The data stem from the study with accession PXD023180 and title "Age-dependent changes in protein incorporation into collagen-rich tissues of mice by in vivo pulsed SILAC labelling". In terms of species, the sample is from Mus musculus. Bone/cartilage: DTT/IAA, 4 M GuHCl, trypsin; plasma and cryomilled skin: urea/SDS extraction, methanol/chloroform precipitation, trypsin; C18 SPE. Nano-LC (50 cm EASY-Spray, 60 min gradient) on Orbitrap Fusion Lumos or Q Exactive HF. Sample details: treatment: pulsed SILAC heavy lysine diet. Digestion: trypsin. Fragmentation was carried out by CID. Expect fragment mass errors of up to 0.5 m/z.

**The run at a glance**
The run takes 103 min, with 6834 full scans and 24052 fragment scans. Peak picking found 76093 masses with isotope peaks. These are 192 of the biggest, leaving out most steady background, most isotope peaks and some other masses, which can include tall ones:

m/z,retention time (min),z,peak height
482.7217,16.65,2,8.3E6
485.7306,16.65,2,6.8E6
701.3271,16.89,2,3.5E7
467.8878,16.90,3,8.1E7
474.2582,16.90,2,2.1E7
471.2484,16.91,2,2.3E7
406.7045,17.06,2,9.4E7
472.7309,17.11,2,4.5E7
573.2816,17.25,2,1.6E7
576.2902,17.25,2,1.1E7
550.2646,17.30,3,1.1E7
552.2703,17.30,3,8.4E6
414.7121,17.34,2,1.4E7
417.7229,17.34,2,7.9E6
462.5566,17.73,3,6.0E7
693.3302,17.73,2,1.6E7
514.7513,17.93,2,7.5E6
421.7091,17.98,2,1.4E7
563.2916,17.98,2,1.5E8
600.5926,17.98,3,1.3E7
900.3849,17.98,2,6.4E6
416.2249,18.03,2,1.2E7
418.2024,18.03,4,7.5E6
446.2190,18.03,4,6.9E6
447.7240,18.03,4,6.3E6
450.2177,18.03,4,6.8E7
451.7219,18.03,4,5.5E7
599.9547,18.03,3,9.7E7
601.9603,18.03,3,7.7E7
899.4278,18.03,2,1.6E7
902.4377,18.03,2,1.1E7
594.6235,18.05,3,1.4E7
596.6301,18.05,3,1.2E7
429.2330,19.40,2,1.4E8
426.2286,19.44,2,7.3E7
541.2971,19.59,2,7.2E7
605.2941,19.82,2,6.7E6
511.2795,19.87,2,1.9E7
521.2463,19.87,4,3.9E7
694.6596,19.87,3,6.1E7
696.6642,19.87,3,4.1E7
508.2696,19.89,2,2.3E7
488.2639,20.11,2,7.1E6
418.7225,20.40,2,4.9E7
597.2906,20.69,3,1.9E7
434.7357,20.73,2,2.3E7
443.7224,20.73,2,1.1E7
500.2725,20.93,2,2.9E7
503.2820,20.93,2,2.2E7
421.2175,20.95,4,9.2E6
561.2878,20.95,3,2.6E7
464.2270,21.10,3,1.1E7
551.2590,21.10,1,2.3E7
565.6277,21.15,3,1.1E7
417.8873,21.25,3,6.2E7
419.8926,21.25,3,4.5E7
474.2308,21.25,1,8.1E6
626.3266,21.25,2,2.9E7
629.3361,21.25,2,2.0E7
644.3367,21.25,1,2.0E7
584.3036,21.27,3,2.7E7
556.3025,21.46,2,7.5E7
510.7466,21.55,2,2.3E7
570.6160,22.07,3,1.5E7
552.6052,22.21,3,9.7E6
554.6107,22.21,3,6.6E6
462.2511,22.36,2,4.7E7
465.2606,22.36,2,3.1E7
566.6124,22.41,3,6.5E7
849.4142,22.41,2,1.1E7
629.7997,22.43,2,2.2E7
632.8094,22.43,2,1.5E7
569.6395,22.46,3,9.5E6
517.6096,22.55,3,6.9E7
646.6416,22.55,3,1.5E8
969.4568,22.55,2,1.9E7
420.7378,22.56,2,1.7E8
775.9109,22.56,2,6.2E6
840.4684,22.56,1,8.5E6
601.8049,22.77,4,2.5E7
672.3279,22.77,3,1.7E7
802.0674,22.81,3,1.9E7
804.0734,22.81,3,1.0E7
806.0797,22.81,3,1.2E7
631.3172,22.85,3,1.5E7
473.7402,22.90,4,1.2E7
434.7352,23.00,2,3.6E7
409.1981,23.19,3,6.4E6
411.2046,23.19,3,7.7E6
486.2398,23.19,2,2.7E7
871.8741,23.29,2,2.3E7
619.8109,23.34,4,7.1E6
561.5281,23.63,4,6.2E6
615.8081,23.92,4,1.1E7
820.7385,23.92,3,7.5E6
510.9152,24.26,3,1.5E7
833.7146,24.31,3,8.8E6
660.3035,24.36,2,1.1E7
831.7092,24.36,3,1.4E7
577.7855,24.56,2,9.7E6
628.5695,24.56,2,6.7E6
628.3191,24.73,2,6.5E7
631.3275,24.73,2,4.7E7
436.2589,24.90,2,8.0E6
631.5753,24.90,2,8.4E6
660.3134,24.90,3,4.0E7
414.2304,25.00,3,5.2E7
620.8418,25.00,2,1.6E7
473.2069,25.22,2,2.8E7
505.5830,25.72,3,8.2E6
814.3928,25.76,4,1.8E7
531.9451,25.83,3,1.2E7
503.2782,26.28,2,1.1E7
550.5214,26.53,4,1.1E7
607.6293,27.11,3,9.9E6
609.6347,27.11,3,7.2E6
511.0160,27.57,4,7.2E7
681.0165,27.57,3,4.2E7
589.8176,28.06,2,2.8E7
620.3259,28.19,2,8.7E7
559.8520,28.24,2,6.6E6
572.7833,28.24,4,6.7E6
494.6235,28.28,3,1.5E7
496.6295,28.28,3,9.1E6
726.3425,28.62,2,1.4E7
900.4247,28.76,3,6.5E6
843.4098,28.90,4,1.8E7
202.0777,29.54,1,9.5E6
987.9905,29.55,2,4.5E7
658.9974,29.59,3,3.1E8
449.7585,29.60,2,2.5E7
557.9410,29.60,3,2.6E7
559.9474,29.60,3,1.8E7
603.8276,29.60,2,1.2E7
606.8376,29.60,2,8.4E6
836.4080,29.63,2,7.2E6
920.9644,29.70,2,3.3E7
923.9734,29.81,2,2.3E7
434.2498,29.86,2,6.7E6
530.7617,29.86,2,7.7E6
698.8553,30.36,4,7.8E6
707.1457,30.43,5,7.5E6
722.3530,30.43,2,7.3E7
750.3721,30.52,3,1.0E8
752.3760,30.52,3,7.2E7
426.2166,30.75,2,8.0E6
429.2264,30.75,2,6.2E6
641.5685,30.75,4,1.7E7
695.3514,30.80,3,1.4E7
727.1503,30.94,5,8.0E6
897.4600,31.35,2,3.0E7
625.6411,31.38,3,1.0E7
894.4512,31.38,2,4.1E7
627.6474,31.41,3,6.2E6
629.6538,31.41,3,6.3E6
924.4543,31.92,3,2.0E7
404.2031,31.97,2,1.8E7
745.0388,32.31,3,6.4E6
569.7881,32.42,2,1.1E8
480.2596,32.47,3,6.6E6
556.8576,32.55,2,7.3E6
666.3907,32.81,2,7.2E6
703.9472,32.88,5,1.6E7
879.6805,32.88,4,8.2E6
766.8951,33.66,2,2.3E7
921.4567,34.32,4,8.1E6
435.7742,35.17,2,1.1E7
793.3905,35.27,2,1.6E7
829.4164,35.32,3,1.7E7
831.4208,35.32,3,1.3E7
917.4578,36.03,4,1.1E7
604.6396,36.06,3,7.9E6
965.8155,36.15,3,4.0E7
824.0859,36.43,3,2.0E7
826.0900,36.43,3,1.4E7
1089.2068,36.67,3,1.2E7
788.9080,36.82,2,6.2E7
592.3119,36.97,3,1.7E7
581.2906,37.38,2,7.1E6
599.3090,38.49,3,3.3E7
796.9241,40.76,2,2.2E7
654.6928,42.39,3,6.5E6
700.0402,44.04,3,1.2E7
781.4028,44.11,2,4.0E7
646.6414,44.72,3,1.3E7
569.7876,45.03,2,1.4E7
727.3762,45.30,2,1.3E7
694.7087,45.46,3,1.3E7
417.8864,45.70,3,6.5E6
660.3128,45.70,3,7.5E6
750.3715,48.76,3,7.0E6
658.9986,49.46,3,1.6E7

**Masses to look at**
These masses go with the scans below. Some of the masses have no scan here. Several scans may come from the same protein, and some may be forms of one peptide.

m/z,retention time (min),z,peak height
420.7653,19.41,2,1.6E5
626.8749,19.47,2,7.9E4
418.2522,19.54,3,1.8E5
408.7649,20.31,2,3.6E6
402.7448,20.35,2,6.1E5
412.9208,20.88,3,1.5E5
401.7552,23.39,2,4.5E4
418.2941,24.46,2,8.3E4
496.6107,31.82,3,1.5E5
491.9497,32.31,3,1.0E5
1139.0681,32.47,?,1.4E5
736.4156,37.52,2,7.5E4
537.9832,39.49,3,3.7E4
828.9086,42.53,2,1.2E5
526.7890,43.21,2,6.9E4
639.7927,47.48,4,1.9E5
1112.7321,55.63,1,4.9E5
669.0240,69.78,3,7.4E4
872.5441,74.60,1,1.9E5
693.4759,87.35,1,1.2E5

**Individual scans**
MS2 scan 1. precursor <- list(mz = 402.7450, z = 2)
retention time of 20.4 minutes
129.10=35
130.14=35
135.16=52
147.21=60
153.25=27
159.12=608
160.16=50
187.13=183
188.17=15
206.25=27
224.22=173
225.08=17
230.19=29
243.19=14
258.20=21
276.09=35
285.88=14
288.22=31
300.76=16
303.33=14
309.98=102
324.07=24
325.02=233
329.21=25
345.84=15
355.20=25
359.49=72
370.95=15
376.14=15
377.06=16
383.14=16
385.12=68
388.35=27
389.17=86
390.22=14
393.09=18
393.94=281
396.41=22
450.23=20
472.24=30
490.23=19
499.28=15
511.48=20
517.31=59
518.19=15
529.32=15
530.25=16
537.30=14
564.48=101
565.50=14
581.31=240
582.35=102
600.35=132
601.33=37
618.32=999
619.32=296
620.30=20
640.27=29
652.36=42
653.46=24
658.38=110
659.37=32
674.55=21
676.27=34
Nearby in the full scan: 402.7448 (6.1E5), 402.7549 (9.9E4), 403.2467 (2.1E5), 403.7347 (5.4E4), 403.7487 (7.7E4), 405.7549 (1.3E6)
Peptide matches:
1) SVTKLEK, probability 99%
From: Tropomyosin alpha-1 chain (Tpm1, P58771)
Interpreted peaks:
129.10  y1-H2O
130.14  y1-NH3
147.21  y1
159.12  a2
187.13  b2
258.20  y2-H2O
276.09  y2
288.22  b3
309.98  y5 2+
389.17  y3
390.22  y3 isotope
393.94  parent-H2O 2+
517.31  y4
518.19  y4 isotope
600.35  y5-H2O
618.32  y5
619.32  y5 isotope
640.27  b6-H2O
658.38  b6
659.37  b6 isotope

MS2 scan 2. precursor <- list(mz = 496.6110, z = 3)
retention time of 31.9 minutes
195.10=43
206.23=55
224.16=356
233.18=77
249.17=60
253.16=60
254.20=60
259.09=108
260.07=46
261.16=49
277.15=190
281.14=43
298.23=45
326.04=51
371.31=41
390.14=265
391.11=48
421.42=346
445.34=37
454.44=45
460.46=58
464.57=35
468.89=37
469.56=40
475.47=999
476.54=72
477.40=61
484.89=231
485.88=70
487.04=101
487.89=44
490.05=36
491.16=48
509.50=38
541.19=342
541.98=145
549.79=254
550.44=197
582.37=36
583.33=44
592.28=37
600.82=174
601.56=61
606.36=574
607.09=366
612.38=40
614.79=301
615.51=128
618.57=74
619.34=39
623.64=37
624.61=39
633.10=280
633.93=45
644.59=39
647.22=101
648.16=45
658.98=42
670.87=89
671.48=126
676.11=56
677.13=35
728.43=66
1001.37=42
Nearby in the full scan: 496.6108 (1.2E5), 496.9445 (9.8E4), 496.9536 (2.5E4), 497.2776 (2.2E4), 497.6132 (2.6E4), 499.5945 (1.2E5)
Peptide matches:
1) M(ox)EIQEIQLK(+6)EAK(+6), probability 80%
2) M(ox)ELQEIQLK(+6)EAK(+6), probability 20%
From: Tropomyosin alpha-1 chain (Tpm1, P58771) (or a close relative)
Interpreted peaks, assuming the first:
224.16  y2
249.17  a2
259.09  b2-H2O
277.15  b2
390.14  b3
391.11  b3 isotope
421.42  y7 2+
487.04  y4
487.89  y4 isotope
549.79  y9 2+
582.37  y5-H2O
606.36  y10 2+
633.10  b10 2+
647.22  b5
648.16  b5 isotope
670.87  y11 2+
728.43  y6
1001.37  b8

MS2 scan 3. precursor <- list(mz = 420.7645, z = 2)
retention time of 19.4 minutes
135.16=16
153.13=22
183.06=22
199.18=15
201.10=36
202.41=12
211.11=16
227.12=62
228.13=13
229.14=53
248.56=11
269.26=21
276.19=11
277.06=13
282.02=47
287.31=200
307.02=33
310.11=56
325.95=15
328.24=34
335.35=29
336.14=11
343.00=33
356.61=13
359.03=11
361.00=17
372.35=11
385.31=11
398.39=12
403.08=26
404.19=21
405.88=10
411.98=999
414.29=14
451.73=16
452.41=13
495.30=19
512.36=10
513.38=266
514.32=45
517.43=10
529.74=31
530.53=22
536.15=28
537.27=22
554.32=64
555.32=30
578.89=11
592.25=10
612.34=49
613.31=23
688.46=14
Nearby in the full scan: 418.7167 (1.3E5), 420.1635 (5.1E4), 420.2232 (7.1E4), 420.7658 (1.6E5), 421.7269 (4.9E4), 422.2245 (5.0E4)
Peptide matches:
1) EVVPEK(+6)K(+6), probability 99%
From: Titin (Ttn, A2ASS6)
Interpreted peaks:
153.13  y1
201.10  a2
229.14  b2
269.26  y2-H2O
287.31  y2
310.11  b3-H2O
328.24  b3
411.98  parent-H2O 2+
513.38  y4
514.32  y4 isotope
554.32  b5
555.32  b5 isotope

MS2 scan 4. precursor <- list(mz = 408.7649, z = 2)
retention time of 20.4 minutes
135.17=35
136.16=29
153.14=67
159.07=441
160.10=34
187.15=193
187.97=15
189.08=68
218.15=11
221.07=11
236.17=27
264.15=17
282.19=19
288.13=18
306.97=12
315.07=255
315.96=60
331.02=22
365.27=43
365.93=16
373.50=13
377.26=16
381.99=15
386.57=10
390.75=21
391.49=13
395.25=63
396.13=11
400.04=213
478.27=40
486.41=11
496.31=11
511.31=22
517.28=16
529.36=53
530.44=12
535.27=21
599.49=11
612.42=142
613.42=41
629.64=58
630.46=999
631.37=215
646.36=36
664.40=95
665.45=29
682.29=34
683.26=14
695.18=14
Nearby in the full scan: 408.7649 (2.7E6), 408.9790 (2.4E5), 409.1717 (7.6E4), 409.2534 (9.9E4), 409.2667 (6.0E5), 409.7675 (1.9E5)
Against scan 1, this peptide measures about 12.04 Da heavier. The peaks in common include scan 1's b2. Shifted by that mass: that scan's y4 to 529.36, y5 to 630.46.
Peptide matches:
1) SVTK(+6)LEK(+6), probability 99%
From: Tropomyosin alpha-1 chain (Tpm1, P58771)
Interpreted peaks:
135.17  y1-H2O
153.14  y1
159.07  a2
187.15  b2
365.27  y6 2+
395.25  y3
396.13  y3 isotope
400.04  parent-H2O 2+
511.31  y4-H2O
529.36  y4
530.44  y4 isotope
535.27  b5
612.42  y5-H2O
630.46  y5
631.37  y5 isotope
646.36  b6-H2O
664.40  b6
665.45  b6 isotope

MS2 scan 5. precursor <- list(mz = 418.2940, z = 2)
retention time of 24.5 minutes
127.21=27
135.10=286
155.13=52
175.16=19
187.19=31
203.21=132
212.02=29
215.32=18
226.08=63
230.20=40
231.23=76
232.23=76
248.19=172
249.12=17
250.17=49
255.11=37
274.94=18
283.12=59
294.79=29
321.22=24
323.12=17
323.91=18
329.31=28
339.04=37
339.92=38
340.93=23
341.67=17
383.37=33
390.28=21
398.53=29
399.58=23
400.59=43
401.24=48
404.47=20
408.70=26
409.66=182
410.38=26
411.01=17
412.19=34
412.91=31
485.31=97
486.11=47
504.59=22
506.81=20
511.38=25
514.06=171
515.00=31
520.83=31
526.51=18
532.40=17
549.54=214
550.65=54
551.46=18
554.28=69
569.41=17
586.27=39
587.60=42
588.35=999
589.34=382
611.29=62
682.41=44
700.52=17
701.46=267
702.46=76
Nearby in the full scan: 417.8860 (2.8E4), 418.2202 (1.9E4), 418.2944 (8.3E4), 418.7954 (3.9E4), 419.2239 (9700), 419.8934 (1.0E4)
Peptide matches:
1) K(+6)LPVAAPK(+6), probability 95%
From: Titin (Ttn, A2ASS6)
Interpreted peaks:
135.10  y1-H2O
230.20  b2-H2O
231.23  b2-NH3
248.19  b2
250.17  y2
321.22  y3
586.27  b6
588.35  y6
589.34  y6 isotope
701.46  y7
702.46  y7 isotope

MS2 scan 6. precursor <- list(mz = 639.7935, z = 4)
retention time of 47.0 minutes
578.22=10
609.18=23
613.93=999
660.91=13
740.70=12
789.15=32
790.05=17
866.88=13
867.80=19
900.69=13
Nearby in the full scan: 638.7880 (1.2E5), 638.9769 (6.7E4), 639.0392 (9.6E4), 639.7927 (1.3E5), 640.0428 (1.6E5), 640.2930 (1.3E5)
Peptide matches:
1) GESGSP(ox)GENGSP(ox)GPM(ox)GPRGLP(ox)GERGR, probability 15%
2) GESGSP(ox)GENGSP(ox)GP(ox)MGPRGLP(ox)GERGR, probability 5%
3) GESGSP(ox)GENGSP(ox)GPMGP(ox)RGLP(ox)GERGR, probability 5%
4) other, probability 75%
From: Collagen alpha-1(II) chain (Col2a1, P28481), if the peptide is right
Interpreted peaks, assuming the first:
613.93  y18 3+

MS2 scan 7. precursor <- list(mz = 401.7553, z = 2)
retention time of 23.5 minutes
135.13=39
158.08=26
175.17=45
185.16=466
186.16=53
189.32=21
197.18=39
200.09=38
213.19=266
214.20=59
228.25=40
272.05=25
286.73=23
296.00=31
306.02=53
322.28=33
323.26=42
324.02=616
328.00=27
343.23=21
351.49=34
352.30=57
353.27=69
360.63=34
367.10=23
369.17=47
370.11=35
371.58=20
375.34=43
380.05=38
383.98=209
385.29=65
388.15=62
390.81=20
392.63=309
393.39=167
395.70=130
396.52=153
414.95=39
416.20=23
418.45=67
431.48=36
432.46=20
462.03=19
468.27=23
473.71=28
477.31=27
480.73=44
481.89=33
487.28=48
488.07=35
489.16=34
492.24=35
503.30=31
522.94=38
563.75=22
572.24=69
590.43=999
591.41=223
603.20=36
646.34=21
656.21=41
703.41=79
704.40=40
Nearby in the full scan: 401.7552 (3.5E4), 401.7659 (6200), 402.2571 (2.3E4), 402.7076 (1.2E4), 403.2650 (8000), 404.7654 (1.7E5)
Peptide matches:
1) VLSDKLK, probability 99%
From: Tropomyosin alpha-1 chain (Tpm1, P58771)
Interpreted peaks:
185.16  a2
213.19  b2
388.15  y3
392.63  parent-H2O 2+
503.30  y4
590.43  y5
591.41  y5 isotope
703.41  y6
704.40  y6 isotope

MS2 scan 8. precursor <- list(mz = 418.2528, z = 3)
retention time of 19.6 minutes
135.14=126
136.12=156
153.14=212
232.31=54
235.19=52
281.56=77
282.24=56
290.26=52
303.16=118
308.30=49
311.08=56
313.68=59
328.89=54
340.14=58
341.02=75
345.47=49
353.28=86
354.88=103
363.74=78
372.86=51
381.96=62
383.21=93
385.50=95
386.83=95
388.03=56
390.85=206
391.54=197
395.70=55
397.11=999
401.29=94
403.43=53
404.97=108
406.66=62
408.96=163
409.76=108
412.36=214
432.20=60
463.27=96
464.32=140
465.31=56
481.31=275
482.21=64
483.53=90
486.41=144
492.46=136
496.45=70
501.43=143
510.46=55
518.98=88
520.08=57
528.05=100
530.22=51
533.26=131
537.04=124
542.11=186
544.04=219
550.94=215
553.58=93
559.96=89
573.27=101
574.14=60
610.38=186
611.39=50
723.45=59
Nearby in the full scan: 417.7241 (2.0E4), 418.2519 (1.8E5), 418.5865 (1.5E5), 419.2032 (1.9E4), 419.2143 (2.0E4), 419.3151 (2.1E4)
Peptide matches:
1) M(ox)K(+6)K(+6)NLEQTVK(+6), probability 99%
From: Myosin-1 (Myh1, Q5SX40) (or a close relative)
Interpreted peaks:
135.14  y1-H2O
136.12  y1-NH3
153.14  y1
235.19  y2-NH3
282.24  b2
353.28  y3
386.83  b6 2+
412.36  parent-H2O 3+
463.27  y4-H2O
464.32  y4-NH3
465.31  y4-NH3 isotope
481.31  y4
482.21  y4 isotope
486.41  y8 2+
492.46  b8-H2O 2+
501.43  b8 2+
530.22  b4
550.94  b9 2+
553.58  y9 2+
610.38  y5
611.39  y5 isotope
723.45  y6

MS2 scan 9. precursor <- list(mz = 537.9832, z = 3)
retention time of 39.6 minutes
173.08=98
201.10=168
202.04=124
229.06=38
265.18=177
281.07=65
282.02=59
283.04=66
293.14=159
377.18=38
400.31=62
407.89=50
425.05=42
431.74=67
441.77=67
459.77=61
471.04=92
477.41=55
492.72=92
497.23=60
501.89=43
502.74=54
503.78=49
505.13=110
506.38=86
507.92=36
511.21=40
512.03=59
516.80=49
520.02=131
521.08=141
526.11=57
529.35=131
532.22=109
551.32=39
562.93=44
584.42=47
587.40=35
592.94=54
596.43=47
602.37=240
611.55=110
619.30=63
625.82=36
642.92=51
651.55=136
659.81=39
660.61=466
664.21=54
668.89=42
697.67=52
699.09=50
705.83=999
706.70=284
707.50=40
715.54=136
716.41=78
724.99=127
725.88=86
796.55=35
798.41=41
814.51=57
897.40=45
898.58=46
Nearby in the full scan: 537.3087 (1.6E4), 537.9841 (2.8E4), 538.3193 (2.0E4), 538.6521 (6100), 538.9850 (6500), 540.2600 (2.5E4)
Peptide matches:
1) YEEEIK(+6)VLSDK(+6)LK(+6), probability 99%
From: Tropomyosin alpha-1 chain (Tpm1, P58771)
Interpreted peaks:
265.18  a2
293.14  b2
400.31  y3
407.89  y7 2+
532.22  parent-H2O 3+
551.32  b4
584.42  y5-H2O
602.37  y5
651.55  y11-H2O 2+
660.61  y11 2+
664.21  b5
715.54  y6
716.41  y6 isotope
724.99  y12 2+
798.41  b6
814.51  y7
897.40  b7

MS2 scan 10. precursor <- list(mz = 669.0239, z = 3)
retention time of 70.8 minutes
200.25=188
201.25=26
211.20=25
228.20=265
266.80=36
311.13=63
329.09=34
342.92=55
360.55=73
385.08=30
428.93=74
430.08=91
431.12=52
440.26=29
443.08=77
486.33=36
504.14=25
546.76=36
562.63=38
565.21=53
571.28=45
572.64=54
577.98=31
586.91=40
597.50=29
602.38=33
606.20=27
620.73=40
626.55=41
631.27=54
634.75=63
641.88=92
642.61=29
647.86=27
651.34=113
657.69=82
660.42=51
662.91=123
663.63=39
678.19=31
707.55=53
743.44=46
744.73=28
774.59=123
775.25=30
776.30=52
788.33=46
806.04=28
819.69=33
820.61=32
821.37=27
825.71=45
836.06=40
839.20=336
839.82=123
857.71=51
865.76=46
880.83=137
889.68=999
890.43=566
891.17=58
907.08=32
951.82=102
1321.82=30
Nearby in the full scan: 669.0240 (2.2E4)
Peptide matches:
1) NLTEEM(ox)AGLDETIAK(+6)LTK(+6), probability 90%
From: Myosin-1 (Myh1, Q5SX40) (or a close relative)
Interpreted peaks:
200.25  a2
211.20  b2-NH3
228.20  b2
311.13  b3-H2O
329.09  b3
430.08  a4
440.26  b4-H2O
774.59  y14 2+
788.33  b7-NH3
839.20  y15 2+
880.83  y16-H2O 2+ or y16-NH3 2+
889.68  y16 2+

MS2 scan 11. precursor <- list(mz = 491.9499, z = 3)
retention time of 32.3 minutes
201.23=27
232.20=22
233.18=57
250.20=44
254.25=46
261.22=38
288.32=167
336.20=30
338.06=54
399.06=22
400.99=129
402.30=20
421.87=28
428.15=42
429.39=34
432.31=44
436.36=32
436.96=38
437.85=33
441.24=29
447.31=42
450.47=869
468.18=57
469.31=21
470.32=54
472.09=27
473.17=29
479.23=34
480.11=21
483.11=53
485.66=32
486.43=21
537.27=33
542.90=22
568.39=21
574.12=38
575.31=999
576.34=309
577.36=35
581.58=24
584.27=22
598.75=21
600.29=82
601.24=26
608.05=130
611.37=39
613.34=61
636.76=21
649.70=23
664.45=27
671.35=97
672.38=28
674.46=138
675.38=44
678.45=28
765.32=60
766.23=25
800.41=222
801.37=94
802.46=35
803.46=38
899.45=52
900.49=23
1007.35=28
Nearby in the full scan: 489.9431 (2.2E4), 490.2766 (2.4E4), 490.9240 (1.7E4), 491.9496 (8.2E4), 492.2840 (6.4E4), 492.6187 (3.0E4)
Peptide matches:
1) K(+6)PEAPAAEVPEVPK(+6), probability 99%
From: Titin (Ttn, A2ASS6)
Interpreted peaks:
233.18  y2-NH3
250.20  y2
288.32  y5 2+
336.20  b7 2+
400.99  b8 2+
402.30  y7 2+
432.31  b4
450.47  b9 2+
575.31  y5
576.34  y5 isotope
600.29  b6
601.24  b6 isotope
671.35  b7
672.38  b7 isotope
674.46  y6
675.38  y6 isotope
800.41  b8
801.37  b8 isotope
803.46  y7
899.45  b9
900.49  b9 isotope

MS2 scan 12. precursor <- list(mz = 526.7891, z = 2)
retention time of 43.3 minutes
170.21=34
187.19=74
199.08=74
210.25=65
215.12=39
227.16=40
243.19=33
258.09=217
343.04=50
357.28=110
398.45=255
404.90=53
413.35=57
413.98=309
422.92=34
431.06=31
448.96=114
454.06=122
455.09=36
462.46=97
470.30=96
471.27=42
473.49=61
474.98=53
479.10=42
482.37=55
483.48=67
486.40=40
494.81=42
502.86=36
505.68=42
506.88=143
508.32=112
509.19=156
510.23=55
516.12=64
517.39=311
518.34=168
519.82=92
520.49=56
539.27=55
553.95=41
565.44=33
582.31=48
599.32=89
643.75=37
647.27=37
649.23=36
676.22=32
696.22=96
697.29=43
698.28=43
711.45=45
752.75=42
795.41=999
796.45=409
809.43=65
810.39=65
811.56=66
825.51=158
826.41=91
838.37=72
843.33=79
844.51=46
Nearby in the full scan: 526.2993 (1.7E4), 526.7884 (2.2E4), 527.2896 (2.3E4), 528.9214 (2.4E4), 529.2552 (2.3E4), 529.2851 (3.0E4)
Peptide matches:
1) AGEPVELFGK(+6), probability 99%
From: Myosin light chain kinase, smooth muscle (Mylk, Q6PDN3)
Interpreted peaks:
210.25  y2
258.09  b3
357.28  y3
398.45  y7 2+
454.06  b5 or y8-H2O 2+
470.30  y4
517.39  parent-H2O 2+
582.31  y5-NH3
599.32  y5
696.22  b7
697.29  b7 isotope
795.41  y7
796.45  y7 isotope
843.33  b8
844.51  b8 isotope

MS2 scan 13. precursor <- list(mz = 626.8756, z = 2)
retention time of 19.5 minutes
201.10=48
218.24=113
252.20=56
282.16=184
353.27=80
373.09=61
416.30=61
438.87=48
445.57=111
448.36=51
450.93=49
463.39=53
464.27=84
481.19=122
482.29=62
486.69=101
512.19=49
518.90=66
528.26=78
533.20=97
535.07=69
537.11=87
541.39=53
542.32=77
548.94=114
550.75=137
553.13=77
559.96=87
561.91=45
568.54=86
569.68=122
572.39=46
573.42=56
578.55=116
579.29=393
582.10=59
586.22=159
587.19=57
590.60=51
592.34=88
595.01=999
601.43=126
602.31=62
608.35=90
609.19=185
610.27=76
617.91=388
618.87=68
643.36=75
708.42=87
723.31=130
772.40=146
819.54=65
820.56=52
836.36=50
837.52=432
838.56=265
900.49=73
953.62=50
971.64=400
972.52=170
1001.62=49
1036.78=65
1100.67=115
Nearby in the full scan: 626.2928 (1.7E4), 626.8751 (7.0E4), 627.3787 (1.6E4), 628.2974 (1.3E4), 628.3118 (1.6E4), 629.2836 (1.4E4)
Same neutral mass as scan 8, in a different charge state and at about the same time. The peaks in common include scan 8's b2, y3, y4 and y6.
Peptide matches:
1) M(ox)K(+6)K(+6)NLEQTVK(+6), probability 99%
From: Myosin-1 (Myh1, Q5SX40) (or a close relative)
Interpreted peaks:
252.20  y2
282.16  b2
353.27  y3
416.30  b3
463.39  y4-H2O
464.27  y4-NH3
481.19  y4
592.34  y5-H2O
617.91  parent-H2O 2+
643.36  b5
723.31  y6
772.40  b6
819.54  y7-H2O
837.52  y7
838.56  y7 isotope
900.49  b7
953.62  y8-H2O
971.64  y8
972.52  y8 isotope
1001.62  b8
1100.67  b9

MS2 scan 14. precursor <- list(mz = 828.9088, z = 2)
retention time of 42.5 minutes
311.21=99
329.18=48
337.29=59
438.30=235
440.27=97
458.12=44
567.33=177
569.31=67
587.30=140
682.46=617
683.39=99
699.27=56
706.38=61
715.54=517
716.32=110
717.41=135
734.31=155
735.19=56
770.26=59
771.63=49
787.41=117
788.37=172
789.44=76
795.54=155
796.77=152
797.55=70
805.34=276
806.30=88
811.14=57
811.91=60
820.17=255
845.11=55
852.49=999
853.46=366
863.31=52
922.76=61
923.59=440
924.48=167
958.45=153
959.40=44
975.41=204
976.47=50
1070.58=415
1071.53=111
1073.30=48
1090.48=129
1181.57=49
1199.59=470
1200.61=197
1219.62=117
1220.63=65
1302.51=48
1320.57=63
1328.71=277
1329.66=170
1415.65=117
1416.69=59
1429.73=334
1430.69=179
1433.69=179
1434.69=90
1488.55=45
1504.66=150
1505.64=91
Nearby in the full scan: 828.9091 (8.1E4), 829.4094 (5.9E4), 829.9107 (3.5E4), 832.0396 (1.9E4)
Peptide matches:
1) NLTEEM(ox)AGLDETIAK(+6), probability 99%
From: Myosin-1 (Myh1, Q5SX40) (or a close relative)
Interpreted peaks:
311.21  b3-H2O
329.18  b3
337.29  y3
438.30  y4
440.27  b4-H2O
458.12  b4
567.33  y5
569.31  b5-H2O
587.30  b5
682.46  y6
683.39  y6 isotope
715.54  y13 2+
717.41  b6-NH3
734.31  b6
735.19  b6 isotope
787.41  b7-H2O
788.37  b7-NH3
789.44  b7-NH3 isotope
795.54  y7
805.34  b7
806.30  b7 isotope
820.17  parent-H2O 2+
852.49  y8
853.46  y8 isotope
923.59  y9
924.48  y9 isotope
958.45  b9-NH3
959.40  b9-NH3 isotope
975.41  b9
976.47  b9 isotope
1070.58  y10
1071.53  y10 isotope
1090.48  b10
1181.57  y11-H2O
1199.59  y11
1200.61  y11 isotope
1219.62  b11
1220.63  b11 isotope
1302.51  b12-H2O
1320.57  b12
1328.71  y12
1329.66  y12 isotope
1415.65  b13-H2O
1429.73  y13
1430.69  y13 isotope
1433.69  b13
1434.69  b13 isotope
1504.66  b14
1505.64  b14 isotope

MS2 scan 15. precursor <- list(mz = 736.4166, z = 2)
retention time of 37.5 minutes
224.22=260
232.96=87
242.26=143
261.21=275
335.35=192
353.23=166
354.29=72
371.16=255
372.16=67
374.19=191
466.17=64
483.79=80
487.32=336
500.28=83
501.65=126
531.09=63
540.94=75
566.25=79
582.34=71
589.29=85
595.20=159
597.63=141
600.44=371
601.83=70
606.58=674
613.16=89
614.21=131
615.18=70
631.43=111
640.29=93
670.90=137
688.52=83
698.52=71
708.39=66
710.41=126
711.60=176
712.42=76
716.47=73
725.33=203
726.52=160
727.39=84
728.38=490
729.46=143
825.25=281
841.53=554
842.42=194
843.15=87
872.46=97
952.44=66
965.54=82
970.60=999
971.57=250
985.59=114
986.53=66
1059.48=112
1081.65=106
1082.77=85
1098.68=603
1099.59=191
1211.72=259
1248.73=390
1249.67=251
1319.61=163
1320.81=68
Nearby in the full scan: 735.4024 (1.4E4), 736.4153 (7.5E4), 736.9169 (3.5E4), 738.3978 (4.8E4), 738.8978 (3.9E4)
Peptide matches:
1) MEIQEIQLK(+6)EAK(+6), probability 80%
2) MELQEIQLK(+6)EAK(+6), probability 20%
From: Tropomyosin alpha-1 chain (Tpm1, P58771) (or a close relative)
Interpreted peaks, assuming the first:
224.22  y2
261.21  b2
353.23  y3
374.19  b3
487.32  y4
540.94  y9-H2O 2+
582.34  y5-H2O
600.44  y5
606.58  y10 2+
614.21  b5-NH3
615.18  b5-NH3 isotope
631.43  b5
670.90  y11 2+
716.47  a6
728.38  y6
729.46  y6 isotope
841.53  y7
842.42  y7 isotope
872.46  b7
970.60  y8
971.57  y8 isotope
985.59  b8
986.53  b8 isotope
1081.65  y9-NH3
1082.77  y9-NH3 isotope
1098.68  y9
1099.59  y9 isotope
1211.72  y10
1248.73  b10
1249.67  b10 isotope
1319.61  b11
1320.81  b11 isotope

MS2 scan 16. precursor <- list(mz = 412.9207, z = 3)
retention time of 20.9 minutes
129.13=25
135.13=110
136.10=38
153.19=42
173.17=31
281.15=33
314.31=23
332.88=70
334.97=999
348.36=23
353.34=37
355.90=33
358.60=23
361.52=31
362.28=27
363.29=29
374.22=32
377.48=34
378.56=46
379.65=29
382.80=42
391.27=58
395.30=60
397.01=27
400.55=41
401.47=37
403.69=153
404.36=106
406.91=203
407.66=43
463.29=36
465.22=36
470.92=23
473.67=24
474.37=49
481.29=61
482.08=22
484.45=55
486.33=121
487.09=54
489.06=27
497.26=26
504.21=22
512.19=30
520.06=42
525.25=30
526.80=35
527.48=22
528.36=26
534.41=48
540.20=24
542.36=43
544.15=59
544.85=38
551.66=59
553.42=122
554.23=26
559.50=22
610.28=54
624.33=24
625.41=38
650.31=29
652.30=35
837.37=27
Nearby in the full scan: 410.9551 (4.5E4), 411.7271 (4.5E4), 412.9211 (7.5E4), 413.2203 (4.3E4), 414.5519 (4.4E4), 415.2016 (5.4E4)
Compared with scan 8, the neutral mass is about 16.00 Da lighter. Shared peaks include scan 8's y1, y4, y5 and y9 2+.
Peptide matches:
1) MK(+6)K(+6)NLEQTVK(+6), probability 99%
From: Myosin-1 (Myh1, Q5SX40) (or a close relative)
Interpreted peaks:
135.13  y1-H2O
153.19  y1
406.91  parent-H2O 3+
481.29  y4
486.33  y8 2+ or a4
553.42  y9 2+
610.28  y5

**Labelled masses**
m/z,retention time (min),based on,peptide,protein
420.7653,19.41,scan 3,EVVPEK(+6)K(+6),Ttn
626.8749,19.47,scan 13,M(ox)K(+6)K(+6)NLEQTVK(+6),Myh1 (or a close relative)
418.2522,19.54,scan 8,M(ox)K(+6)K(+6)NLEQTVK(+6),Myh1 (or a close relative)
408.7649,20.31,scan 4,SVTK(+6)LEK(+6),Tpm1
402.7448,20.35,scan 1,SVTKLEK,Tpm1
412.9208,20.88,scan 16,MK(+6)K(+6)NLEQTVK(+6),Myh1 (or a close relative)
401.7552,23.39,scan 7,VLSDKLK,Tpm1
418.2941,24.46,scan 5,K(+6)LPVAAPK(+6),Ttn
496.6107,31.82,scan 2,M(ox)EIQEIQLK(+6)EAK(+6) (I or L uncertain),Tpm1 (or a close relative)
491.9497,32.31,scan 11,K(+6)PEAPAAEVPEVPK(+6),Ttn
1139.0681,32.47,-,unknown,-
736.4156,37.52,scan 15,MEIQEIQLK(+6)EAK(+6) (I or L uncertain),Tpm1 (or a close relative)
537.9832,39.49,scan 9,YEEEIK(+6)VLSDK(+6)LK(+6),Tpm1
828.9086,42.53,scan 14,NLTEEM(ox)AGLDETIAK(+6),Myh1 (or a close relative)
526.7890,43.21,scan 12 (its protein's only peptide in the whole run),AGEPVELFGK(+6),Mylk (rests on one peptide)
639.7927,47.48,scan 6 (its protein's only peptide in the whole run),GESGSP(ox)GENGSP(ox)GPM(ox)GPRGLP(ox)GERGR (only a guess),"Col2a1, if the peptide is right (rests on one peptide)"
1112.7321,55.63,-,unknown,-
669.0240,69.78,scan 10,NLTEEM(ox)AGLDETIAK(+6)LTK(+6),Myh1 (or a close relative)
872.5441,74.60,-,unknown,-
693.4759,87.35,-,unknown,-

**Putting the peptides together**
- Scans 1, 2, 4, 7, 9 and 15: 4 peptides of Tropomyosin alpha-1 chain (Tpm1, P58771). These scans cover residues 141-152, 221-233 and 245-251 of its 284 residues. 1 of the peptides could also come from a close relative.
- Scans 3, 5 and 11: 3 peptides of Titin (Ttn, A2ASS6). These scans cover residues 11765-11771 and 11827-11848 of its 35213 residues.
- Scans 8, 10, 13, 14 and 16: 3 peptides of Myosin-1 (Myh1, Q5SX40). These scans cover residues 984-1001 and 1789-1798 of its 1942 residues. Each could also come from a close relative.